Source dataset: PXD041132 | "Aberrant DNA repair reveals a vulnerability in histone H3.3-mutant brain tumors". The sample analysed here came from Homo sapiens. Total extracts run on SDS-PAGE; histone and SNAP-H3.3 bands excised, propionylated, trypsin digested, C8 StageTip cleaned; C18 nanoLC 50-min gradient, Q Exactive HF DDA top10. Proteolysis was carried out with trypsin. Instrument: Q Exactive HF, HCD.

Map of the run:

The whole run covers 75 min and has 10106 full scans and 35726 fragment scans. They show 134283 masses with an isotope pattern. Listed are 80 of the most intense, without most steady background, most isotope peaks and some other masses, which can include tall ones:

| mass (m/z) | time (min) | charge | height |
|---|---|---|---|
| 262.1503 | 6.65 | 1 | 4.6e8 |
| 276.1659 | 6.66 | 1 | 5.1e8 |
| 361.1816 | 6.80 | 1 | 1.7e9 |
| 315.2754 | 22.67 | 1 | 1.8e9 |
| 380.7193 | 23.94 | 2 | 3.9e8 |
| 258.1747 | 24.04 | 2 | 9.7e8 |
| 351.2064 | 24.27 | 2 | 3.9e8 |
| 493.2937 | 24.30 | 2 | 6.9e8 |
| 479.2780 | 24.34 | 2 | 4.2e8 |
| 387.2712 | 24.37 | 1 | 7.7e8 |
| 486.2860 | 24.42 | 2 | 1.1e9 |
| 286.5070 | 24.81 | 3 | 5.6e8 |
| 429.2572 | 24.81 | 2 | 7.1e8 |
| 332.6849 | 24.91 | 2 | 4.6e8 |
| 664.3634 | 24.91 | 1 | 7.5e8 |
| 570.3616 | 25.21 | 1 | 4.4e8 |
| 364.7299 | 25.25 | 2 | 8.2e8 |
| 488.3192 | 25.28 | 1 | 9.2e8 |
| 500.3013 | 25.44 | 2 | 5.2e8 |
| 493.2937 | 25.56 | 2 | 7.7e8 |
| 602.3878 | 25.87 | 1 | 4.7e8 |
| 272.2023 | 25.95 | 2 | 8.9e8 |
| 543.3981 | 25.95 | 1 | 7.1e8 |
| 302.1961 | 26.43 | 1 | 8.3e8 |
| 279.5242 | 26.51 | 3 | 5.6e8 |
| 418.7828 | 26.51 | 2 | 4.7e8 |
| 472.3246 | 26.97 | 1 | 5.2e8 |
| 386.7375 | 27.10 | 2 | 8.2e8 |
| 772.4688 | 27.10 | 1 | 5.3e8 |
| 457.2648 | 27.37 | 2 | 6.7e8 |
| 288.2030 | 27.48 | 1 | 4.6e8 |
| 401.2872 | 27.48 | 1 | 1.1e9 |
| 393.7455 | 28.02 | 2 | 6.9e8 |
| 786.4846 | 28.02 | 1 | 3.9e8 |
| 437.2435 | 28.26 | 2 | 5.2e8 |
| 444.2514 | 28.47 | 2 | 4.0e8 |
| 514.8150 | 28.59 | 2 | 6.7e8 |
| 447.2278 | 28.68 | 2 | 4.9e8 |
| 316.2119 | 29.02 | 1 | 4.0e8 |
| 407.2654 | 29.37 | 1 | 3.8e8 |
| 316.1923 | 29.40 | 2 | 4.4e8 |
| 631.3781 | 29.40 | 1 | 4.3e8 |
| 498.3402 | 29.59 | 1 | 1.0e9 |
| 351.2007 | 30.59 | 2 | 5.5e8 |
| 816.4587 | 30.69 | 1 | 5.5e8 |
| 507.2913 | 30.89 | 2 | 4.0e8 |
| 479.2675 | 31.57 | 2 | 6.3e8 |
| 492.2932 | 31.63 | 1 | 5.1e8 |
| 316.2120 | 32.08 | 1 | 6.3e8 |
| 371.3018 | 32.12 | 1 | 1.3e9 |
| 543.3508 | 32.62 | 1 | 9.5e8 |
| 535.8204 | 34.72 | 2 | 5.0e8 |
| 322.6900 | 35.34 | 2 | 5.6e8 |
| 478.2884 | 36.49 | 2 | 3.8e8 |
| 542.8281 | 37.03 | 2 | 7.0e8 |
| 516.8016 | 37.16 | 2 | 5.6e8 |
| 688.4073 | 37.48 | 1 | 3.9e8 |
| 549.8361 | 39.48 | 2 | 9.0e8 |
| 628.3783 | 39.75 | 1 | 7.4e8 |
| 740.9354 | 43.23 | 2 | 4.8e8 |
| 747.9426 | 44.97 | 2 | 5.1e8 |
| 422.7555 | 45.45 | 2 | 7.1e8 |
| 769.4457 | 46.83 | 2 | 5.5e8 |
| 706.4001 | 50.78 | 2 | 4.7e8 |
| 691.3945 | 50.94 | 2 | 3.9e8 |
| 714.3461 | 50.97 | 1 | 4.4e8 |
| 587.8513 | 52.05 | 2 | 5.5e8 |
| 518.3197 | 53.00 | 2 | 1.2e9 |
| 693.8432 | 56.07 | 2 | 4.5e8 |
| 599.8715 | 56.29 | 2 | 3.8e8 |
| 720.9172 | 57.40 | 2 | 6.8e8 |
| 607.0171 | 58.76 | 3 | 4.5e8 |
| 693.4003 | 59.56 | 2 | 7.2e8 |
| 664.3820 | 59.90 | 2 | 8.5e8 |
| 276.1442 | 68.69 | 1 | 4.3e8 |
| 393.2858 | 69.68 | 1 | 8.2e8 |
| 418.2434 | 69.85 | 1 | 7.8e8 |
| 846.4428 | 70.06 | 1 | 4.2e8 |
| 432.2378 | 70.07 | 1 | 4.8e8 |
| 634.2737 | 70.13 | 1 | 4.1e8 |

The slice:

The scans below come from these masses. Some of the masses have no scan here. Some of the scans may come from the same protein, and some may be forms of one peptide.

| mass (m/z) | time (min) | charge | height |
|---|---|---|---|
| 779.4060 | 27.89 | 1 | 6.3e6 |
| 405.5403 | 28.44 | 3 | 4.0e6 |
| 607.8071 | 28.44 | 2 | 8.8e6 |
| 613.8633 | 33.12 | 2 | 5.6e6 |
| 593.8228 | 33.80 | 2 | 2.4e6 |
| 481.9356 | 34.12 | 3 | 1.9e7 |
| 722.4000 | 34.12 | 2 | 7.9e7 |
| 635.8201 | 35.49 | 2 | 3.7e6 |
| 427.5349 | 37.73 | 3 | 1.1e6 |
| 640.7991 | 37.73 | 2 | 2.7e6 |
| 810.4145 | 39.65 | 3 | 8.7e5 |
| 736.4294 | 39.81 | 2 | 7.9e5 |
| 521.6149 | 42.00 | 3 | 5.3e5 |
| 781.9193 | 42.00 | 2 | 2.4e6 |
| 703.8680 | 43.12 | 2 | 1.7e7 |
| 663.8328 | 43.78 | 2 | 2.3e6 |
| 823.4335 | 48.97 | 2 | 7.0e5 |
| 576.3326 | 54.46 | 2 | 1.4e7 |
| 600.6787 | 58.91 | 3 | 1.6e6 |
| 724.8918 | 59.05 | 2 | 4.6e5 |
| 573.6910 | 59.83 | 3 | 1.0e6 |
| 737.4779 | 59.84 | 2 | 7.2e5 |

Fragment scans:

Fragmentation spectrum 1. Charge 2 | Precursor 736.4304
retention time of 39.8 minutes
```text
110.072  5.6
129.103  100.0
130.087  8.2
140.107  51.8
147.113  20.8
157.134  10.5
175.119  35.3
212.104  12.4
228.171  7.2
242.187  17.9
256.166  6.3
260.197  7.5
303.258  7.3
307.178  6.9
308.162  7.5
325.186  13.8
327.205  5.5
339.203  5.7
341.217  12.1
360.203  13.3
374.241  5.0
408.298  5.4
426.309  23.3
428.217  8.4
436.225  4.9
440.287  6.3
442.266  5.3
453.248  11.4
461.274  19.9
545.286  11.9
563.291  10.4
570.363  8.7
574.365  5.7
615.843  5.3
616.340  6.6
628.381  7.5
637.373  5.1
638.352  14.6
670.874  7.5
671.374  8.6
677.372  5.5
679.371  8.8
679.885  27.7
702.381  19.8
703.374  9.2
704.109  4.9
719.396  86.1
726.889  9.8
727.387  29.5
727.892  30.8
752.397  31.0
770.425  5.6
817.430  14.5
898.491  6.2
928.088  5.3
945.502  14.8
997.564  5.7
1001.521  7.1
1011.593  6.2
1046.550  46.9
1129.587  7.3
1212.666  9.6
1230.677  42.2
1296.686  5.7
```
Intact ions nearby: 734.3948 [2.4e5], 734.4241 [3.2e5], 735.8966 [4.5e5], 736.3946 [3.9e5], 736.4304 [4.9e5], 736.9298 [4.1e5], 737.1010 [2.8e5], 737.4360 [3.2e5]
Ranking:
#1 IKK(prop)TQDQISNIK, fairly confident
From: LIM and SH3 domain protein 1 (LASP1, Q14847)
Fragment ions:
ion	m/z
y1-18	129.103
y1-17	130.087
y1	147.113
b2	242.187
y2	260.197
y3	374.241
b3-18	408.298
b3	426.309
y4	461.274
y5	574.365
y10^2	615.843
y10^2 isotope	616.340
y11-18^2	670.874
y11-17^2	671.374
y11^2	679.885
y7	817.430
b7	898.491
y8	945.502
b8	1011.593
y9	1046.550
b10	1212.666
y10	1230.677

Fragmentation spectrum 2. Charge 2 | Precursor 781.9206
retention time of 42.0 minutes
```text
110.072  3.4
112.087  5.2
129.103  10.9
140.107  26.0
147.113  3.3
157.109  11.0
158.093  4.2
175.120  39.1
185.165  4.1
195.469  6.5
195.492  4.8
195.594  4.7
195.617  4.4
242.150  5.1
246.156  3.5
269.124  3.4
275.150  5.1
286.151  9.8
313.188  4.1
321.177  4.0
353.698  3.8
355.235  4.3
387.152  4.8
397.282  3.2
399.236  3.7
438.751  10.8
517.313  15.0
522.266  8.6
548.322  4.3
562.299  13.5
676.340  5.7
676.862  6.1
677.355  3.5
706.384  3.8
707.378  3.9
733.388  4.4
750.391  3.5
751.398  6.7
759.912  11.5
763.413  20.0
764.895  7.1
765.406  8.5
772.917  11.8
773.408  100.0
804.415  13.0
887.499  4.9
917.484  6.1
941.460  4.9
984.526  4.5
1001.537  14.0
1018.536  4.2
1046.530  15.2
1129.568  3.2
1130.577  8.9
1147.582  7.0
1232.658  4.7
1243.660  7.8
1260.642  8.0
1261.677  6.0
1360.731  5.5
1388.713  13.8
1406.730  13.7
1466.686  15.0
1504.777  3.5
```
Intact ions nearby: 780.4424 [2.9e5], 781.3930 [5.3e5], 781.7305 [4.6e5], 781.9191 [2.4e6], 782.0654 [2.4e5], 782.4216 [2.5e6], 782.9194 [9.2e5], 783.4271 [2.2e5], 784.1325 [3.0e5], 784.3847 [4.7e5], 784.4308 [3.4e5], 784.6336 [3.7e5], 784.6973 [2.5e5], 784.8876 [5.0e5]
Ranking:
#1 RYLENGK(prop)ETLQR, fairly confident
From: HLA class I histocompatibility antigen, C alpha chain (HLA-C, P10321) (or a close relative)
Fragment ions:
ion	m/z
imm. R-17	112.087
y1-18	157.109
y1-17	158.093
y1	175.120
GK(prop) internal	242.150
y2-17	286.151
y3-17	399.236
y4	517.313
b4	562.299
b5	676.340
precursor-18^2	772.917
precursor-17^2	773.408
y7	887.499
b7	917.484
y8-17	984.526
y8	1001.537
a8	1018.536
b8	1046.530
b9-18	1129.568
y9	1130.577
b9	1147.582
a10	1232.658
y10	1243.660
b10	1260.642
a11	1360.731
b11	1388.713
y11	1406.730

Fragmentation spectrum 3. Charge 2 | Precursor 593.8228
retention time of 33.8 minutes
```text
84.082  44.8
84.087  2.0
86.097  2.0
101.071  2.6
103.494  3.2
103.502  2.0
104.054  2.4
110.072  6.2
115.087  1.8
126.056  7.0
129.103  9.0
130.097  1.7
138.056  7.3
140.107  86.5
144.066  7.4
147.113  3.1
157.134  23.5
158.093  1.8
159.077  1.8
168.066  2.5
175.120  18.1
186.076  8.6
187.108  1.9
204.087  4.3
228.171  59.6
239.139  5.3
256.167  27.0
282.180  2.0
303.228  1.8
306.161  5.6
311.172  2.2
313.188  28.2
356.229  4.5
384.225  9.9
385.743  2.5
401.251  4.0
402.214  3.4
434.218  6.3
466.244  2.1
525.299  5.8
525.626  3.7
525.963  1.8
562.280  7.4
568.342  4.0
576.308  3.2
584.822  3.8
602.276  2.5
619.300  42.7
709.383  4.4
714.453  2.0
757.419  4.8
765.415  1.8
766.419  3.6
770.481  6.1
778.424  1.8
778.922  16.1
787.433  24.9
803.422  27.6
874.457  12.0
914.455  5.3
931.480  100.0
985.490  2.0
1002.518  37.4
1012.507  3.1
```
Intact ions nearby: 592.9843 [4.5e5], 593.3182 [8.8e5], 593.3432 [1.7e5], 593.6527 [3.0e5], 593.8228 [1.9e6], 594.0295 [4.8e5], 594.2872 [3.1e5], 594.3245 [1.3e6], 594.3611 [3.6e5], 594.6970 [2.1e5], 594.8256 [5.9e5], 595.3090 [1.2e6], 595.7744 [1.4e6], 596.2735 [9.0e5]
Ranking:
#1 K(prop)AGAK(prop)GQQMR, fairly confident
From: Probable rRNA-processing protein EBP2 (EBNA1BP2, Q99848)
Fragment ions:
ion	m/z
imm. Q	101.071
imm. M	104.054
a1	157.134
y1-17	158.093
y1	175.120
a2	228.171
b2-17	239.139
b2	256.167
y2	306.161
b3	313.188
a4	356.229
b4	384.225
y6^2	402.214
y3	434.218
y8^2	466.244
y4	562.280
b5	568.342
precursor-18^2	584.822
y5-17	602.276
y5	619.300
y6	803.422
y7	874.457
y8-17	914.455
y8	931.480
y9-17	985.490
y9	1002.518

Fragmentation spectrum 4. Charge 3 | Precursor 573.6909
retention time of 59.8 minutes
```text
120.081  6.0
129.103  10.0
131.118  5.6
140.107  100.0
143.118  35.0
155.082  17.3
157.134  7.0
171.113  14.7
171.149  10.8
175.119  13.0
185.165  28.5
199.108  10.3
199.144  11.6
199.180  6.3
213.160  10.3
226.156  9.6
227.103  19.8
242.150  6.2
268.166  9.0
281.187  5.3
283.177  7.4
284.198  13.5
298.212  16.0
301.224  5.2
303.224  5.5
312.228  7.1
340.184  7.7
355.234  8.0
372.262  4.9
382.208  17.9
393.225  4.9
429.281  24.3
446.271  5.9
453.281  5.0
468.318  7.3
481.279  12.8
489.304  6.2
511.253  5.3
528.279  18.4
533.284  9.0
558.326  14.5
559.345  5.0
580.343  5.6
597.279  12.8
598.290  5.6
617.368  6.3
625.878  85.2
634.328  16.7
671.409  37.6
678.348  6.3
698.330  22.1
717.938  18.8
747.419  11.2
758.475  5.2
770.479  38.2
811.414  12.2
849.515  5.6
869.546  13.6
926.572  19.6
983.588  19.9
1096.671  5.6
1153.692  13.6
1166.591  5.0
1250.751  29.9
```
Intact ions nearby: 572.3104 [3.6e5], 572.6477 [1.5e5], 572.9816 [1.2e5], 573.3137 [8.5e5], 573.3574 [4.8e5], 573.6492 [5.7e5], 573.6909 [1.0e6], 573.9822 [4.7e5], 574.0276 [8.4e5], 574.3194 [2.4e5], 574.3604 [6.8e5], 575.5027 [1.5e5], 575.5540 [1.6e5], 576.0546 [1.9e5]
Ranking:
#1 GLLK(prop)PGLNVVLEGPKK as its M+1 isotope, fairly confident
From: Probable rRNA-processing protein EBP2 (EBNA1BP2, Q99848)
Fragment ions:
ion	m/z
y1-18	129.103
a2	143.118
PG internal	155.082
b2	171.113
VV-28 internal	171.149
VL-28 internal	185.165
VV internal	199.144
VL internal	213.160
PK internal	226.156
PGL internal	268.166
GPK internal	283.177
b3	284.198
LK(prop) internal	298.212
VVL internal	312.228
y3-17	355.234
y3	372.262
PGLN internal	382.208
y4	429.281
b4	468.318
PGLNV internal	481.279
y5	558.326
PGLNVV internal	580.343
y12-17^2	617.368
y12^2	625.878
y6	671.409
y13^2	717.938
y7	770.479
b8	849.515
y8	869.546
y9	983.588
y10	1096.671
y11	1153.692
y12	1250.751

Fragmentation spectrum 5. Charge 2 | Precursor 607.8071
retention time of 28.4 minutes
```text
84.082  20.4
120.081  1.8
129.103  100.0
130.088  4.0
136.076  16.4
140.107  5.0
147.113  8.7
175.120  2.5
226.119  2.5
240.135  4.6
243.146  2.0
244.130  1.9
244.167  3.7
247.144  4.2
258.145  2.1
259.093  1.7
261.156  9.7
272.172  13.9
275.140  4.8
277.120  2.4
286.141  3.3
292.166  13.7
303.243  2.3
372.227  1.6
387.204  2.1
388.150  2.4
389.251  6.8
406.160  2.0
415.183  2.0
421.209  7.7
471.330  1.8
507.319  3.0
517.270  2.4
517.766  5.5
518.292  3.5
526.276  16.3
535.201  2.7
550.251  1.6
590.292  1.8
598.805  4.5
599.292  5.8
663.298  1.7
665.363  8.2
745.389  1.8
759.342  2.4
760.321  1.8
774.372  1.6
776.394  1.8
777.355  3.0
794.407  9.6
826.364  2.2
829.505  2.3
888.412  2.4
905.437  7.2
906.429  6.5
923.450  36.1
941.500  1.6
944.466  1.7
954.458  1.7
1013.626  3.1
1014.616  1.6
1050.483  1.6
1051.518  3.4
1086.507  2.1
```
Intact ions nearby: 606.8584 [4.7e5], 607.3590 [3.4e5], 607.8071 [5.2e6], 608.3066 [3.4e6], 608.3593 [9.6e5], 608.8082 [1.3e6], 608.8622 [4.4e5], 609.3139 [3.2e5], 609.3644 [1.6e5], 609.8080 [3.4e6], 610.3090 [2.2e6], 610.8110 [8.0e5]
Ranking:
#1 YKEEFEKNK, confident
From: LIM and SH3 domain protein 1 (LASP1, Q14847)
Fragment ions:
ion	m/z
imm. K-17	84.082
imm. F	120.081
y1-18	129.103
y1-17	130.088
imm. Y	136.076
y1	147.113
KE-18 internal	240.135
y2-18	243.146
y2-17	244.130
KE internal	258.145
EE internal	259.093
y2	261.156
b2-17	275.140
EF internal	277.120
b2	292.166
y3-17	372.227
EEF-18 internal	388.150
y3	389.251
EEF internal	406.160
b3	421.209
y8-18^2	517.270
y8-17^2	517.766
y4	518.292
y8^2	526.276
EEFE internal	535.201
b4	550.251
precursor-18^2	598.805
precursor-17^2	599.292
y5	665.363
y6-18	776.394
y6	794.407
b6	826.364
y7-18	905.437
y7-17	906.429
y7	923.450
b7	954.458
b8-18	1050.483

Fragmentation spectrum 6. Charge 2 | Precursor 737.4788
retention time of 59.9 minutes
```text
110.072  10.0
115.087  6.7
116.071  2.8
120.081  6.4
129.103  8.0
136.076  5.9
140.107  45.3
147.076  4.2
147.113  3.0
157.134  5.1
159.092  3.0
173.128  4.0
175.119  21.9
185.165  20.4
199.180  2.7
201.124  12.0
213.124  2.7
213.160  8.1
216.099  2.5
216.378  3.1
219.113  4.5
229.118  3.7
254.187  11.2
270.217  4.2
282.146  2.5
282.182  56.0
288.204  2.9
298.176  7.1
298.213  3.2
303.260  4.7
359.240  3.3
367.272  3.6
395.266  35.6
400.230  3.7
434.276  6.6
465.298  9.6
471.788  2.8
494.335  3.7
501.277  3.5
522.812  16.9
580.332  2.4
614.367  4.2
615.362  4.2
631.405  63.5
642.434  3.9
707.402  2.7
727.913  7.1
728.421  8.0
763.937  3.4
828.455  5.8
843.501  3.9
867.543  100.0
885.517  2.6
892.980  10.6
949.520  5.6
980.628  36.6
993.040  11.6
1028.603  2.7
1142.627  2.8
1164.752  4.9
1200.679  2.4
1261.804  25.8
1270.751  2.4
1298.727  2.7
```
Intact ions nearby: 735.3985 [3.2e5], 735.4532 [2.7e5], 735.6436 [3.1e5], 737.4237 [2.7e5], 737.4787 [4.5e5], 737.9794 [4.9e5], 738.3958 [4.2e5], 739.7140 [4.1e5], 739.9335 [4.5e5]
Ranking:
#1 VLPK(prop)LPQK(prop)VALR, fairly confident
From: Arf-GAP with SH3 domain, ANK repeat and PH domain-containing protein 1 (ASAP1, Q9ULH1)
Fragment ions:
ion	m/z
y1	175.119
a2	185.165
b2	213.160
PK(prop)-28 internal	254.187
K(prop)L-28 internal	270.217
PK(prop) internal	282.182
y2	288.204
K(prop)L internal	298.213
y3	359.240
LPK(prop) internal	395.266
y7^2	434.276
b4	494.335
y10^2	631.405
y5	642.434
y7	867.543
y8	980.628
y9	1164.752
y10	1261.804

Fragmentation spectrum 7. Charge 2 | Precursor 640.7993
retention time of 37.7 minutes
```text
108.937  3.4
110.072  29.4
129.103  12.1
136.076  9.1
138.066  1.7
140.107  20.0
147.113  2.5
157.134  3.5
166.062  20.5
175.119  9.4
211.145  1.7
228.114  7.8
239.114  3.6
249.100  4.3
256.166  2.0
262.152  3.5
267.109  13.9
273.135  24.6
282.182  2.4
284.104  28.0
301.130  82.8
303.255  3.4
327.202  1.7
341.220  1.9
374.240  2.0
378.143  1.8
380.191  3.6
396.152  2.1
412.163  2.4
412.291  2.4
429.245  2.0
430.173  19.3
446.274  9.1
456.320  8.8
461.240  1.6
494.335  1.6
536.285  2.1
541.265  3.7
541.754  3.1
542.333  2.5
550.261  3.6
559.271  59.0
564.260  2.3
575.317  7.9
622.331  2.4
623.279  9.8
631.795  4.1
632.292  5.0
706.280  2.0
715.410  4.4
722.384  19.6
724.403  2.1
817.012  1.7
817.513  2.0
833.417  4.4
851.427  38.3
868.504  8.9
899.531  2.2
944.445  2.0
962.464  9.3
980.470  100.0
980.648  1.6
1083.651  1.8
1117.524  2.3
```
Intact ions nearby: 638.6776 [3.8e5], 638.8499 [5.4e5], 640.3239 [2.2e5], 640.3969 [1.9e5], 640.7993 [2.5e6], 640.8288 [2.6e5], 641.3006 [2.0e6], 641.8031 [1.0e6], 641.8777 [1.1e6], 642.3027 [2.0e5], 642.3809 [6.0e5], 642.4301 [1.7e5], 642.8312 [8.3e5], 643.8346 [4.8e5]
Ranking:
#1 YHEEFEK(prop)SR, fairly confident
From: LIM and SH3 domain protein 1 (LASP1, Q14847)
Fragment ions:
ion	m/z
imm. H	110.072
imm. Y	136.076
y1	175.119
HE-28 internal	239.114
HE-18 internal	249.100
y2	262.152
HE internal	267.109
a2	273.135
b2	301.130
HEE-18 internal	378.143
HEE internal	396.152
b3-18	412.163
y3-17	429.245
b3	430.173
y3	446.274
FEK(prop) internal	461.240
y8-18^2	550.261
y8^2	559.271
y4	575.317
precursor-18^2	631.795
precursor-17^2	632.292
b5	706.280
y5	722.384
y6-18	833.417
y6	851.427
y7-18	962.464
y7	980.470
y8	1117.524

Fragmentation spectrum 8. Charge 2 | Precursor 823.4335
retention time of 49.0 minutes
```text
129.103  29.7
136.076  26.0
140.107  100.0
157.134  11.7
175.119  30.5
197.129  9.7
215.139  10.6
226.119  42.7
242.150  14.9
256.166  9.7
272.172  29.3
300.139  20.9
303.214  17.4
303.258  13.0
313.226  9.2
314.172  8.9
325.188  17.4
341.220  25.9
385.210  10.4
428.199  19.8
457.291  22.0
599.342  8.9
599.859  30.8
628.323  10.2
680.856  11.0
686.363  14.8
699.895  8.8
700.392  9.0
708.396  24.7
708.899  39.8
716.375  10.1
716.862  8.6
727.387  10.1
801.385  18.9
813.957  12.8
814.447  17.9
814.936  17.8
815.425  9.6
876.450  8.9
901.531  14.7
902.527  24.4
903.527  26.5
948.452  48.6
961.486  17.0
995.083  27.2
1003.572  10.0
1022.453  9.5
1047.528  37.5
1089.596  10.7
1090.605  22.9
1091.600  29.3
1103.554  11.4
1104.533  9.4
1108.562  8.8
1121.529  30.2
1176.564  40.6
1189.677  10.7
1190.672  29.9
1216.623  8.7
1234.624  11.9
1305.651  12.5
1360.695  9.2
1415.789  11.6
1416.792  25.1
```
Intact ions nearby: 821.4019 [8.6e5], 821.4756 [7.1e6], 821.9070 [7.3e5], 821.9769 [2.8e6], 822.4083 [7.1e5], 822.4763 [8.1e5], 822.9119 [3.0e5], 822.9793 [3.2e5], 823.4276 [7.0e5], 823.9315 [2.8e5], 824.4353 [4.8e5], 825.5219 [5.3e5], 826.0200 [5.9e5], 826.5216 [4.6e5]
Ranking:
#1 LTAK(prop)EVFDNDGKPR, fairly confident
From: Protein phosphatase 3 catalytic subunit alpha (PPP3CA, Q08209)
Fragment ions:
ion	m/z
y1	175.119
b2-18	197.129
b2	215.139
y2	272.172
AK(prop)E internal	385.210
y4	457.291
b5	599.342
y11^2	680.856
y6	686.363
y12^2	716.375
y7	801.385
y8	948.452
y9	1047.528
y10	1176.564
y11	1360.695

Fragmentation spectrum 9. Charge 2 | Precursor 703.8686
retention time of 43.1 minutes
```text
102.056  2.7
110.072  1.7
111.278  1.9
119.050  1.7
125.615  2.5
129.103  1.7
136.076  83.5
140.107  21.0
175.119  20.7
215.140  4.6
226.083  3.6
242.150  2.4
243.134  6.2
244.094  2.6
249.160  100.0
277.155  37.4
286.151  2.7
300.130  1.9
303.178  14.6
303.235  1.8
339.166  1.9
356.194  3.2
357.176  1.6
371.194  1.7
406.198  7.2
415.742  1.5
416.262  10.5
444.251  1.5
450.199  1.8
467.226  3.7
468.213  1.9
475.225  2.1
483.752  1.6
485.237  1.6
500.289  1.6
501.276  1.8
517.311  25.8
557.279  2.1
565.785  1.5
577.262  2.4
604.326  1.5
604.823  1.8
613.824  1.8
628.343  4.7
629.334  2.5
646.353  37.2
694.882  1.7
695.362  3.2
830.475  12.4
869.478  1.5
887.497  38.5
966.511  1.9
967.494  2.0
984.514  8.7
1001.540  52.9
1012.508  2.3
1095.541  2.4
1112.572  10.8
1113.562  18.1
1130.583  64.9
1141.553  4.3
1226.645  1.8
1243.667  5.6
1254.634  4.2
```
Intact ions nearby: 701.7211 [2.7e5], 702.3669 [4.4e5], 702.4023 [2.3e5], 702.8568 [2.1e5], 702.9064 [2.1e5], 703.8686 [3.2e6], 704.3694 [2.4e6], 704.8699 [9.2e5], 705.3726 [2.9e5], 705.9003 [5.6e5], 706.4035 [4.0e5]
Relative to scan 2, this peptide measures about 156.10 Da lighter. Shared peaks include scan 2's y1, y4, y7, y8, y9 and y10. Moved by the same mass: that scan's b4 to 406.198 (b3 here).
Ranking:
#1 YLENGK(prop)ETLQR, fairly confident
From: HLA class I histocompatibility antigen, C alpha chain (HLA-C, P10321) (or a close relative)
Fragment ions:
ion	m/z
imm. E	102.056
imm. Y	136.076
y1	175.119
TL internal	215.140
EN-18 internal	226.083
GK(prop) internal	242.150
LE internal	243.134
EN internal	244.094
a2	249.160
b2	277.155
y2-17	286.151
y2	303.178
LEN-18 internal	339.166
NGK(prop) internal	356.194
LEN internal	357.176
GK(prop)E internal	371.194
b3	406.198
y6^2	415.742
y3	416.262
y7^2	444.251
ENGK(prop) internal	485.237
y4-17	500.289
y8^2	501.276
y4	517.311
y9-17^2	557.279
b5	577.262
y10-17^2	613.824
y5-18	628.343
y5	646.353
precursor-17^2	695.362
y6	830.475
y7-18	869.478
y7	887.497
y8-17	984.514
y8	1001.540
y9-18	1112.572
y9-17	1113.562
y9	1130.583
y10-17	1226.645
y10	1243.667

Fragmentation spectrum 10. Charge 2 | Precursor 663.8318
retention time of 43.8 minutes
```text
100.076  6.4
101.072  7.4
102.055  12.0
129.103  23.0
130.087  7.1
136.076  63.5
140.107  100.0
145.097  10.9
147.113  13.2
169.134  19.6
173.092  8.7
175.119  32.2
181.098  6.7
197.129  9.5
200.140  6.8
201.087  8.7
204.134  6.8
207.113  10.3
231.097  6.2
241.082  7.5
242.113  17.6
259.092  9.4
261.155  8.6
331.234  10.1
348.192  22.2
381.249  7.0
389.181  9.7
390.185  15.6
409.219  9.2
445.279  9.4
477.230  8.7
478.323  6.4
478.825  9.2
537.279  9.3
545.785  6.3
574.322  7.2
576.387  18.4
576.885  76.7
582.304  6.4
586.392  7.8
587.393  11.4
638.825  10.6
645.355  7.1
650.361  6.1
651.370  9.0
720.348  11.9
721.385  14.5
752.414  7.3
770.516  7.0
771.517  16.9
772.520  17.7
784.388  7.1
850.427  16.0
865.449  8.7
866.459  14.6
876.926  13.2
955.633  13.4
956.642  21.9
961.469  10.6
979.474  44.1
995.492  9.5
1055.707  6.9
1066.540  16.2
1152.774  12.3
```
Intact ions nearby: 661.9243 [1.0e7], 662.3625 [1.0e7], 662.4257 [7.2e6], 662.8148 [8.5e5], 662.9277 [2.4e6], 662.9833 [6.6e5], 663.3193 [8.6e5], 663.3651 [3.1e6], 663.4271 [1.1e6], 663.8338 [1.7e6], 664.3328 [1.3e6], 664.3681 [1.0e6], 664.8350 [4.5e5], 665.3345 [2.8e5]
Relative to scan 5, this peptide measures about 112.05 Da heavier. Recurring here: scan 5's y1 and y2. Shifted by that mass, divided by the ion's charge: that scan's y8^2 to 582.304.
Ranking:
#1 YK(prop)EEFEK(prop)NK, fairly confident
From: LIM and SH3 domain protein 1 (LASP1, Q14847)
Fragment ions:
ion	m/z
imm. E	102.055
y1-18	129.103
y1-17	130.087
imm. Y	136.076
y1	147.113
y2	261.155
b2	348.192
y3	445.279
b3	477.230
y4	574.322
y8^2	582.304
y5	721.385
y6	850.427
y7-18	961.469
y7	979.474

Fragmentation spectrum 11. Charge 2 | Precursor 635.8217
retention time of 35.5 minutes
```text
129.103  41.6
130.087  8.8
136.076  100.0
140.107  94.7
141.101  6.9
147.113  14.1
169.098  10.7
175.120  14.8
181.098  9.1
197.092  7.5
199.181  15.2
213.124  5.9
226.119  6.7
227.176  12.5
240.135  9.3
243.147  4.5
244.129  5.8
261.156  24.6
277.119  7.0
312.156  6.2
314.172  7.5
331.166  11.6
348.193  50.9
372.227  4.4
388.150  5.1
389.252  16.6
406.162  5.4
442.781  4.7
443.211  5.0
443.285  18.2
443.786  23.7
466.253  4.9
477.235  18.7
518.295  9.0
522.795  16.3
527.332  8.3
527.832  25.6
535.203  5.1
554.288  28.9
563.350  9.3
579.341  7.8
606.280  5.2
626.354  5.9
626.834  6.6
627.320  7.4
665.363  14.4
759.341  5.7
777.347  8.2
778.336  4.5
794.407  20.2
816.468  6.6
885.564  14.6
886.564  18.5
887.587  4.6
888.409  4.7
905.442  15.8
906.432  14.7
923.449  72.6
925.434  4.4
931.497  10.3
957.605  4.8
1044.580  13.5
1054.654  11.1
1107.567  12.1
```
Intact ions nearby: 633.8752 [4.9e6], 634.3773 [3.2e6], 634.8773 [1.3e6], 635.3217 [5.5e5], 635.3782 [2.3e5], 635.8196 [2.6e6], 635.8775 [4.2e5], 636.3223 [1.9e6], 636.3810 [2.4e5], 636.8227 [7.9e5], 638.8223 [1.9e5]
Relative to scan 10, this peptide measures about 56.02 Da lighter. Recurring here: scan 10's b2, b3, y1 and y2. Shifted by that mass: scan 10's y3 to 389.252, y4 to 518.295, y5 to 665.363, y6 to 794.407, y7 to 923.449.
Ranking:
#1 YK(prop)EEFEKNK, fairly confident
From: LIM and SH3 domain protein 1 (LASP1, Q14847)
Fragment ions:
ion	m/z
y1-18	129.103
y1-17	130.087
imm. Y	136.076
y1	147.113
y2-18	243.147
y2-17	244.129
y2	261.156
EF internal	277.119
K(prop)E internal	314.172
b2-17	331.166
b2	348.193
y3-17	372.227
EEF-18 internal	388.150
y3	389.252
EEF internal	406.162
b3	477.235
y4	518.295
EEFE internal	535.203
y8^2	554.288
b4	606.280
y5	665.363
y6	794.407
y7-18	905.442
y7	923.449
y8	1107.567

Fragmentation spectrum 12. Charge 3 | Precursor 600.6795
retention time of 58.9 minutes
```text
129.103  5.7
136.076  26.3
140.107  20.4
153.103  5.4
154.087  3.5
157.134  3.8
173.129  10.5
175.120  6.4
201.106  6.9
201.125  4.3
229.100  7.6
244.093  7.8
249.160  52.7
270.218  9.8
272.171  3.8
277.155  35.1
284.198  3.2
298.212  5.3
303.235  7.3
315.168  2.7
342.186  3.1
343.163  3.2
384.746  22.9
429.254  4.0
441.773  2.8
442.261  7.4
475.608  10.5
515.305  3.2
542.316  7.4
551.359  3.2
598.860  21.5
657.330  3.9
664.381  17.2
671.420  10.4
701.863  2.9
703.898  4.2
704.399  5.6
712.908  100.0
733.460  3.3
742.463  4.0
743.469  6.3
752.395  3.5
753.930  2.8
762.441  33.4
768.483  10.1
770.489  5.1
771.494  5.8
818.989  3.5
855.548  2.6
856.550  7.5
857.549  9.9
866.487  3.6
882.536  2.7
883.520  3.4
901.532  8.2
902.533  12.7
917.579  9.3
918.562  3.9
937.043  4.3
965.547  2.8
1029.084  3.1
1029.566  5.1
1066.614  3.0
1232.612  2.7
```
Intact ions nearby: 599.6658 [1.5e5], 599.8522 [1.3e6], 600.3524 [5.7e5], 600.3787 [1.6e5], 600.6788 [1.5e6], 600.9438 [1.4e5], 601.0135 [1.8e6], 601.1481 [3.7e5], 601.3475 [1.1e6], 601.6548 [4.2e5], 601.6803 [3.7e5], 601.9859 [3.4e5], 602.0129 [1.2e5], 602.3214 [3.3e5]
Ranking:
#1 YIVPMLTVDGK(prop)RVPR, fairly confident
From: Aldo-keto reductase family 1 member A1 (AKR1A1, P14550)
Fragment ions:
ion	m/z
imm. Y	136.076
TV-28 internal	173.129
y1	175.120
PM-28 internal	201.106
TV internal	201.125
PM internal	229.100
a2	249.160
y2	272.171
b2	277.155
PML internal	342.186
y6^2	384.746
y7^2	442.261
y12^3	475.608
y9^2	542.316
y10^2	598.860
PMLTVD internal	657.330
y11^2	664.381
y12-18^2	703.898
y12-17^2	704.399
y12^2	712.908
y13-17^2	753.930
y13^2	762.441
y6	768.483
y14^2	818.989
y7-17	866.487
y7	883.520
y8-17	965.547
y9-17	1066.614

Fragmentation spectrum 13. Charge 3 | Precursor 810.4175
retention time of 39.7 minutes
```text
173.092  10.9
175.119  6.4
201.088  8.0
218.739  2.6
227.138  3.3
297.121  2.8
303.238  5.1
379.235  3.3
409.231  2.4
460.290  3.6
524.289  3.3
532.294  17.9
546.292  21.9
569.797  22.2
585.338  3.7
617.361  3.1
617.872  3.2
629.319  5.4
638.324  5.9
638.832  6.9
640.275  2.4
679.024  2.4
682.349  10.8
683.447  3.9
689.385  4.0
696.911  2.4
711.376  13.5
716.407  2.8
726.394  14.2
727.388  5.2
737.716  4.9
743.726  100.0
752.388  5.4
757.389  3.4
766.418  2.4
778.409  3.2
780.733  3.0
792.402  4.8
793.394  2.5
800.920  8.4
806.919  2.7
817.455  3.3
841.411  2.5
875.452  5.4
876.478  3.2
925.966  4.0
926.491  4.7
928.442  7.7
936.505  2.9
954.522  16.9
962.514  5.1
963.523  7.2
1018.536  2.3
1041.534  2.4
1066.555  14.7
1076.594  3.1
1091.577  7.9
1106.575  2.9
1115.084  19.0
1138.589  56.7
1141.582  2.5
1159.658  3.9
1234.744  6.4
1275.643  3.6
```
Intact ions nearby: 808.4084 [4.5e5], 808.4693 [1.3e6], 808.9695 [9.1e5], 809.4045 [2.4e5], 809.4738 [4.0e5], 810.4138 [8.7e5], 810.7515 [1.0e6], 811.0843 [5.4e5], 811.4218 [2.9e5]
Ranking:
#1 AEPPK(prop)THVTHHPLSDHEATLR, fairly confident
From: HLA class I histocompatibility antigen, C alpha chain (HLA-C, P10321)
Fragment ions:
ion	m/z
a2	173.092
y1	175.119
b2	201.088
PPK(prop) internal	379.235
y4	460.290
y10^2	569.797
y11-18^2	629.319
y11^2	638.324
y11^2 isotope	638.832
y18^3	711.376
PPK(prop)THV internal	716.407
y6	726.394
y19^3	743.726
y13^2	757.389
y14^2	806.919
y7	841.411
y15^2	875.452
y16^2	925.966
y8	928.442
y9	1041.534
y18^2	1066.555
y19-17^2	1106.575
y19^2	1115.084
y10	1138.589
y11	1275.643

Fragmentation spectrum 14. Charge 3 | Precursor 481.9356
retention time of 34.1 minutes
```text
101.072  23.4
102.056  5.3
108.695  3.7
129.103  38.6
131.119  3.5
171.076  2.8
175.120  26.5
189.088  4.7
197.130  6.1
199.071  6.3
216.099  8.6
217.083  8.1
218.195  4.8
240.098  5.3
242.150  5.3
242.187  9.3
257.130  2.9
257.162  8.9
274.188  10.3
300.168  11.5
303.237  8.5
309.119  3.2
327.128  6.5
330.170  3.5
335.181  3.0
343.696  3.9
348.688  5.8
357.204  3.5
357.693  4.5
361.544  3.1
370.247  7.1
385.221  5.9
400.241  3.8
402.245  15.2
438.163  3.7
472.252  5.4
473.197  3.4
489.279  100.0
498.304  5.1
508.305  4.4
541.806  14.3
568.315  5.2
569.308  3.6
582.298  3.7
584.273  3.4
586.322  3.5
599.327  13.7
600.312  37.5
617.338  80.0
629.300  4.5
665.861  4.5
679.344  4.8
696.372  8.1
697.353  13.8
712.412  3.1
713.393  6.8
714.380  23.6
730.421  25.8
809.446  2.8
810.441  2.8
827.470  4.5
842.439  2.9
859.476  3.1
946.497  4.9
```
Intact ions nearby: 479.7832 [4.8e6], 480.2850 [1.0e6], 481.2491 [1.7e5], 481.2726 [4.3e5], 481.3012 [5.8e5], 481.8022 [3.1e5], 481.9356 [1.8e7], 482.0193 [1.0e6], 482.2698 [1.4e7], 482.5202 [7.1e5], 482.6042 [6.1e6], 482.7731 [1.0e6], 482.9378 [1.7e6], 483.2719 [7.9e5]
Ranking:
#1 LKQQSELQSQVR, confident
From: LIM and SH3 domain protein 1 (LASP1, Q14847)
Fragment ions:
ion	m/z
imm. Q	101.072
imm. E	102.056
y1	175.120
SE-28 internal	189.088
SE-18 internal	199.071
QS internal	216.099
SE internal	217.083
LQ internal	242.150
b2	242.187
y2-17	257.162
y2	274.188
y5-18^2	300.168
SEL internal	330.170
b6-18^2	348.688
y6-17^2	357.204
b6^2	357.693
b3	370.247
y3-17	385.221
y3	402.245
y4-17	472.252
QQSE internal	473.197
y4	489.279
b4	498.304
b5-17	568.315
y5-18	599.327
y5-17	600.312
y5	617.338
y11^2	665.861
b6-18	696.372
b6-17	697.353
y6-18	712.412
y6-17	713.393
b6	714.380
y6	730.421
b7-18	809.446
b7-17	810.441
b7	827.470
y7-17	842.439
y7	859.476
y8	946.497

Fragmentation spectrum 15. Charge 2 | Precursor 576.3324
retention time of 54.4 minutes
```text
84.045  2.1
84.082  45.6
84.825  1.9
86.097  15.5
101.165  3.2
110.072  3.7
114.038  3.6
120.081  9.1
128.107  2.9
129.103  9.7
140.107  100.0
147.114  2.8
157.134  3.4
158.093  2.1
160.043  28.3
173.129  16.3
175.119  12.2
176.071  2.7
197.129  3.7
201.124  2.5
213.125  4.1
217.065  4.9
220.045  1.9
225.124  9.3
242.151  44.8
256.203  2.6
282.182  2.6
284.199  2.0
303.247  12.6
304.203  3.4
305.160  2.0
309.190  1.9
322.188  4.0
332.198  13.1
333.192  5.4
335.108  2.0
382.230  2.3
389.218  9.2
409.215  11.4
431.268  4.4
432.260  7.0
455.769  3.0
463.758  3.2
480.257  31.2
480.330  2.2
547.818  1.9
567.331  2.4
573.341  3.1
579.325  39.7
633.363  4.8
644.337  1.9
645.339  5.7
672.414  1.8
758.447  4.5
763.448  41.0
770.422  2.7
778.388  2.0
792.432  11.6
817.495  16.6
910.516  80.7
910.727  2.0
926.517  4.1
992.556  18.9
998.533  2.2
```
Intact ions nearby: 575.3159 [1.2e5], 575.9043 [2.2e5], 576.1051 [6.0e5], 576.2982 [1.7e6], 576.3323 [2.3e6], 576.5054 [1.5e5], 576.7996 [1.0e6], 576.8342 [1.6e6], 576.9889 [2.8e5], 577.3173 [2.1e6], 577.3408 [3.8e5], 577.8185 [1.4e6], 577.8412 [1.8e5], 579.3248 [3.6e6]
Ranking:
#1 GK(prop)FK(prop)VASFR, fairly confident
From: Phosphatidylethanolamine-binding protein 1 (PEBP1, P30086)
Fragment ions:
ion	m/z
imm. F	120.081
y1-17	158.093
y1	175.119
b2-17	225.124
b2	242.151
K(prop)V-28 internal	256.203
K(prop)V internal	284.199
K(prop)F-28 internal	304.203
y2-17	305.160
y2	322.188
K(prop)F internal	332.198
y6^2	382.230
b3	389.218
y3	409.215
FK(prop)V internal	431.268
y4	480.257
y8^2	547.818
precursor-18^2	567.331
b4	573.341
y5	579.325
b5	672.414
y6	763.448
y7	910.516

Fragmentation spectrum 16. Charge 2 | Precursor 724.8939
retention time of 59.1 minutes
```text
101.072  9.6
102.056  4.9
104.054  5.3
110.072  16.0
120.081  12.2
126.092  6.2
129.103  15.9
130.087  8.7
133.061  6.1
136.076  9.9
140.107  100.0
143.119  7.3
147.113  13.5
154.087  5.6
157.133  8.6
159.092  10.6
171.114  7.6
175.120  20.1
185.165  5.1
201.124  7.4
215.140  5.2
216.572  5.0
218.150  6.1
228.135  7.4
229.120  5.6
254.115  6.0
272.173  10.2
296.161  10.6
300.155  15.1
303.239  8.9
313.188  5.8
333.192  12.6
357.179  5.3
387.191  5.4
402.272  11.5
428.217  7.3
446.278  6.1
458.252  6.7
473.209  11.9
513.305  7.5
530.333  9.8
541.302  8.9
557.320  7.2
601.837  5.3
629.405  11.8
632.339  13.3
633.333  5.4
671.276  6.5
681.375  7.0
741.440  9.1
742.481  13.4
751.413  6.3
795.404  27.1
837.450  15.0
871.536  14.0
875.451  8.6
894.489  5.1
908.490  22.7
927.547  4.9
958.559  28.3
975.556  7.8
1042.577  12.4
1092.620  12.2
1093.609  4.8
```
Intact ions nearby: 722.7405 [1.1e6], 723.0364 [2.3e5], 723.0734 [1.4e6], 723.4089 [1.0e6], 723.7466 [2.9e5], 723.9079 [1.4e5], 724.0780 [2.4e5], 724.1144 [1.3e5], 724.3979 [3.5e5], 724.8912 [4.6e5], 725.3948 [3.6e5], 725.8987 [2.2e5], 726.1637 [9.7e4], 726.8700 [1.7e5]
Ranking:
#1 IDQK(prop)IYGELWK, fairly confident
From: Protein MEMO1 (MEMO1, Q9Y316)
Fragment ions:
ion	m/z
imm. Q	101.072
imm. E	102.056
y1-18	129.103
y1-17	130.087
imm. Y	136.076
y1	147.113
imm. W	159.092
a2	201.124
b2	229.120
GEL internal	300.155
y2	333.192
b3	357.179
DQK(prop) internal	428.217
y3	446.278
a4	513.305
b4	541.302
y9-18^2	601.837
y5	632.339
y6	795.404
y7	908.490
y8	1092.620

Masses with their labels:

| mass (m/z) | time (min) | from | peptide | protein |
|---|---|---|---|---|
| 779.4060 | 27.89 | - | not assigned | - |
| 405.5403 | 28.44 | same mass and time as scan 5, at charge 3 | YKEEFEKNK | LASP1 |
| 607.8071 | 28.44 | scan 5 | YKEEFEKNK | LASP1 |
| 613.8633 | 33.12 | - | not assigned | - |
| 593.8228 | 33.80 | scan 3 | K(prop)AGAK(prop)GQQMR | EBNA1BP2 |
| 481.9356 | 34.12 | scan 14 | LKQQSELQSQVR | LASP1 |
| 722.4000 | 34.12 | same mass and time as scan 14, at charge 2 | LKQQSELQSQVR | LASP1 |
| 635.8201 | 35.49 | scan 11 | YK(prop)EEFEKNK | LASP1 |
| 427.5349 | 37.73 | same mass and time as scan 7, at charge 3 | YHEEFEK(prop)SR | LASP1 |
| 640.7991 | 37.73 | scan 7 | YHEEFEK(prop)SR | LASP1 |
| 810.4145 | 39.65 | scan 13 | AEPPK(prop)THVTHHPLSDHEATLR | HLA-C |
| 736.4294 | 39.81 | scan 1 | IKK(prop)TQDQISNIK | LASP1 |
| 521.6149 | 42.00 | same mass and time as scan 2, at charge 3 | RYLENGK(prop)ETLQR | HLA-C (or a close relative) |
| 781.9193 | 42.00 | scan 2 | RYLENGK(prop)ETLQR | HLA-C (or a close relative) |
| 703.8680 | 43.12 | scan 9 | YLENGK(prop)ETLQR | HLA-C (or a close relative) |
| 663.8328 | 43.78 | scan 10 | YK(prop)EEFEK(prop)NK | LASP1 |
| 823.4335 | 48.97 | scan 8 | LTAK(prop)EVFDNDGKPR | PPP3CA |
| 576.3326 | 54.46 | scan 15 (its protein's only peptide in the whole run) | GK(prop)FK(prop)VASFR | PEBP1 (rests on one peptide) |
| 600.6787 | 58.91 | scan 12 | YIVPMLTVDGK(prop)RVPR | AKR1A1 |
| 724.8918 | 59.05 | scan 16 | IDQK(prop)IYGELWK | MEMO1 |
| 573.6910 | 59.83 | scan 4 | GLLK(prop)PGLNVVLEGPKK as its M+1 isotope | EBNA1BP2 |
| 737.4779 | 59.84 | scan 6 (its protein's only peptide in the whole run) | VLPK(prop)LPQK(prop)VALR | ASAP1 (rests on one peptide) |

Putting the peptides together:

- Scans 1, 5, 7, 10, 11 and 14: 4 peptides of LIM and SH3 domain protein 1 (LASP1, Q14847). These scans cover residues 74-94 and 110-130 of its 261 residues.
- Scans 2, 9 and 13: 3 peptides of HLA class I histocompatibility antigen, C alpha chain (HLA-C, P10321). These scans cover residues 194-226 of its 366 residues. 2 of the peptides could also come from a close relative.
- Scans 3 and 4: 2 peptides of Probable rRNA-processing protein EBP2 (EBNA1BP2, Q99848). These scans cover residues 30-45 and 225-234 of its 306 residues.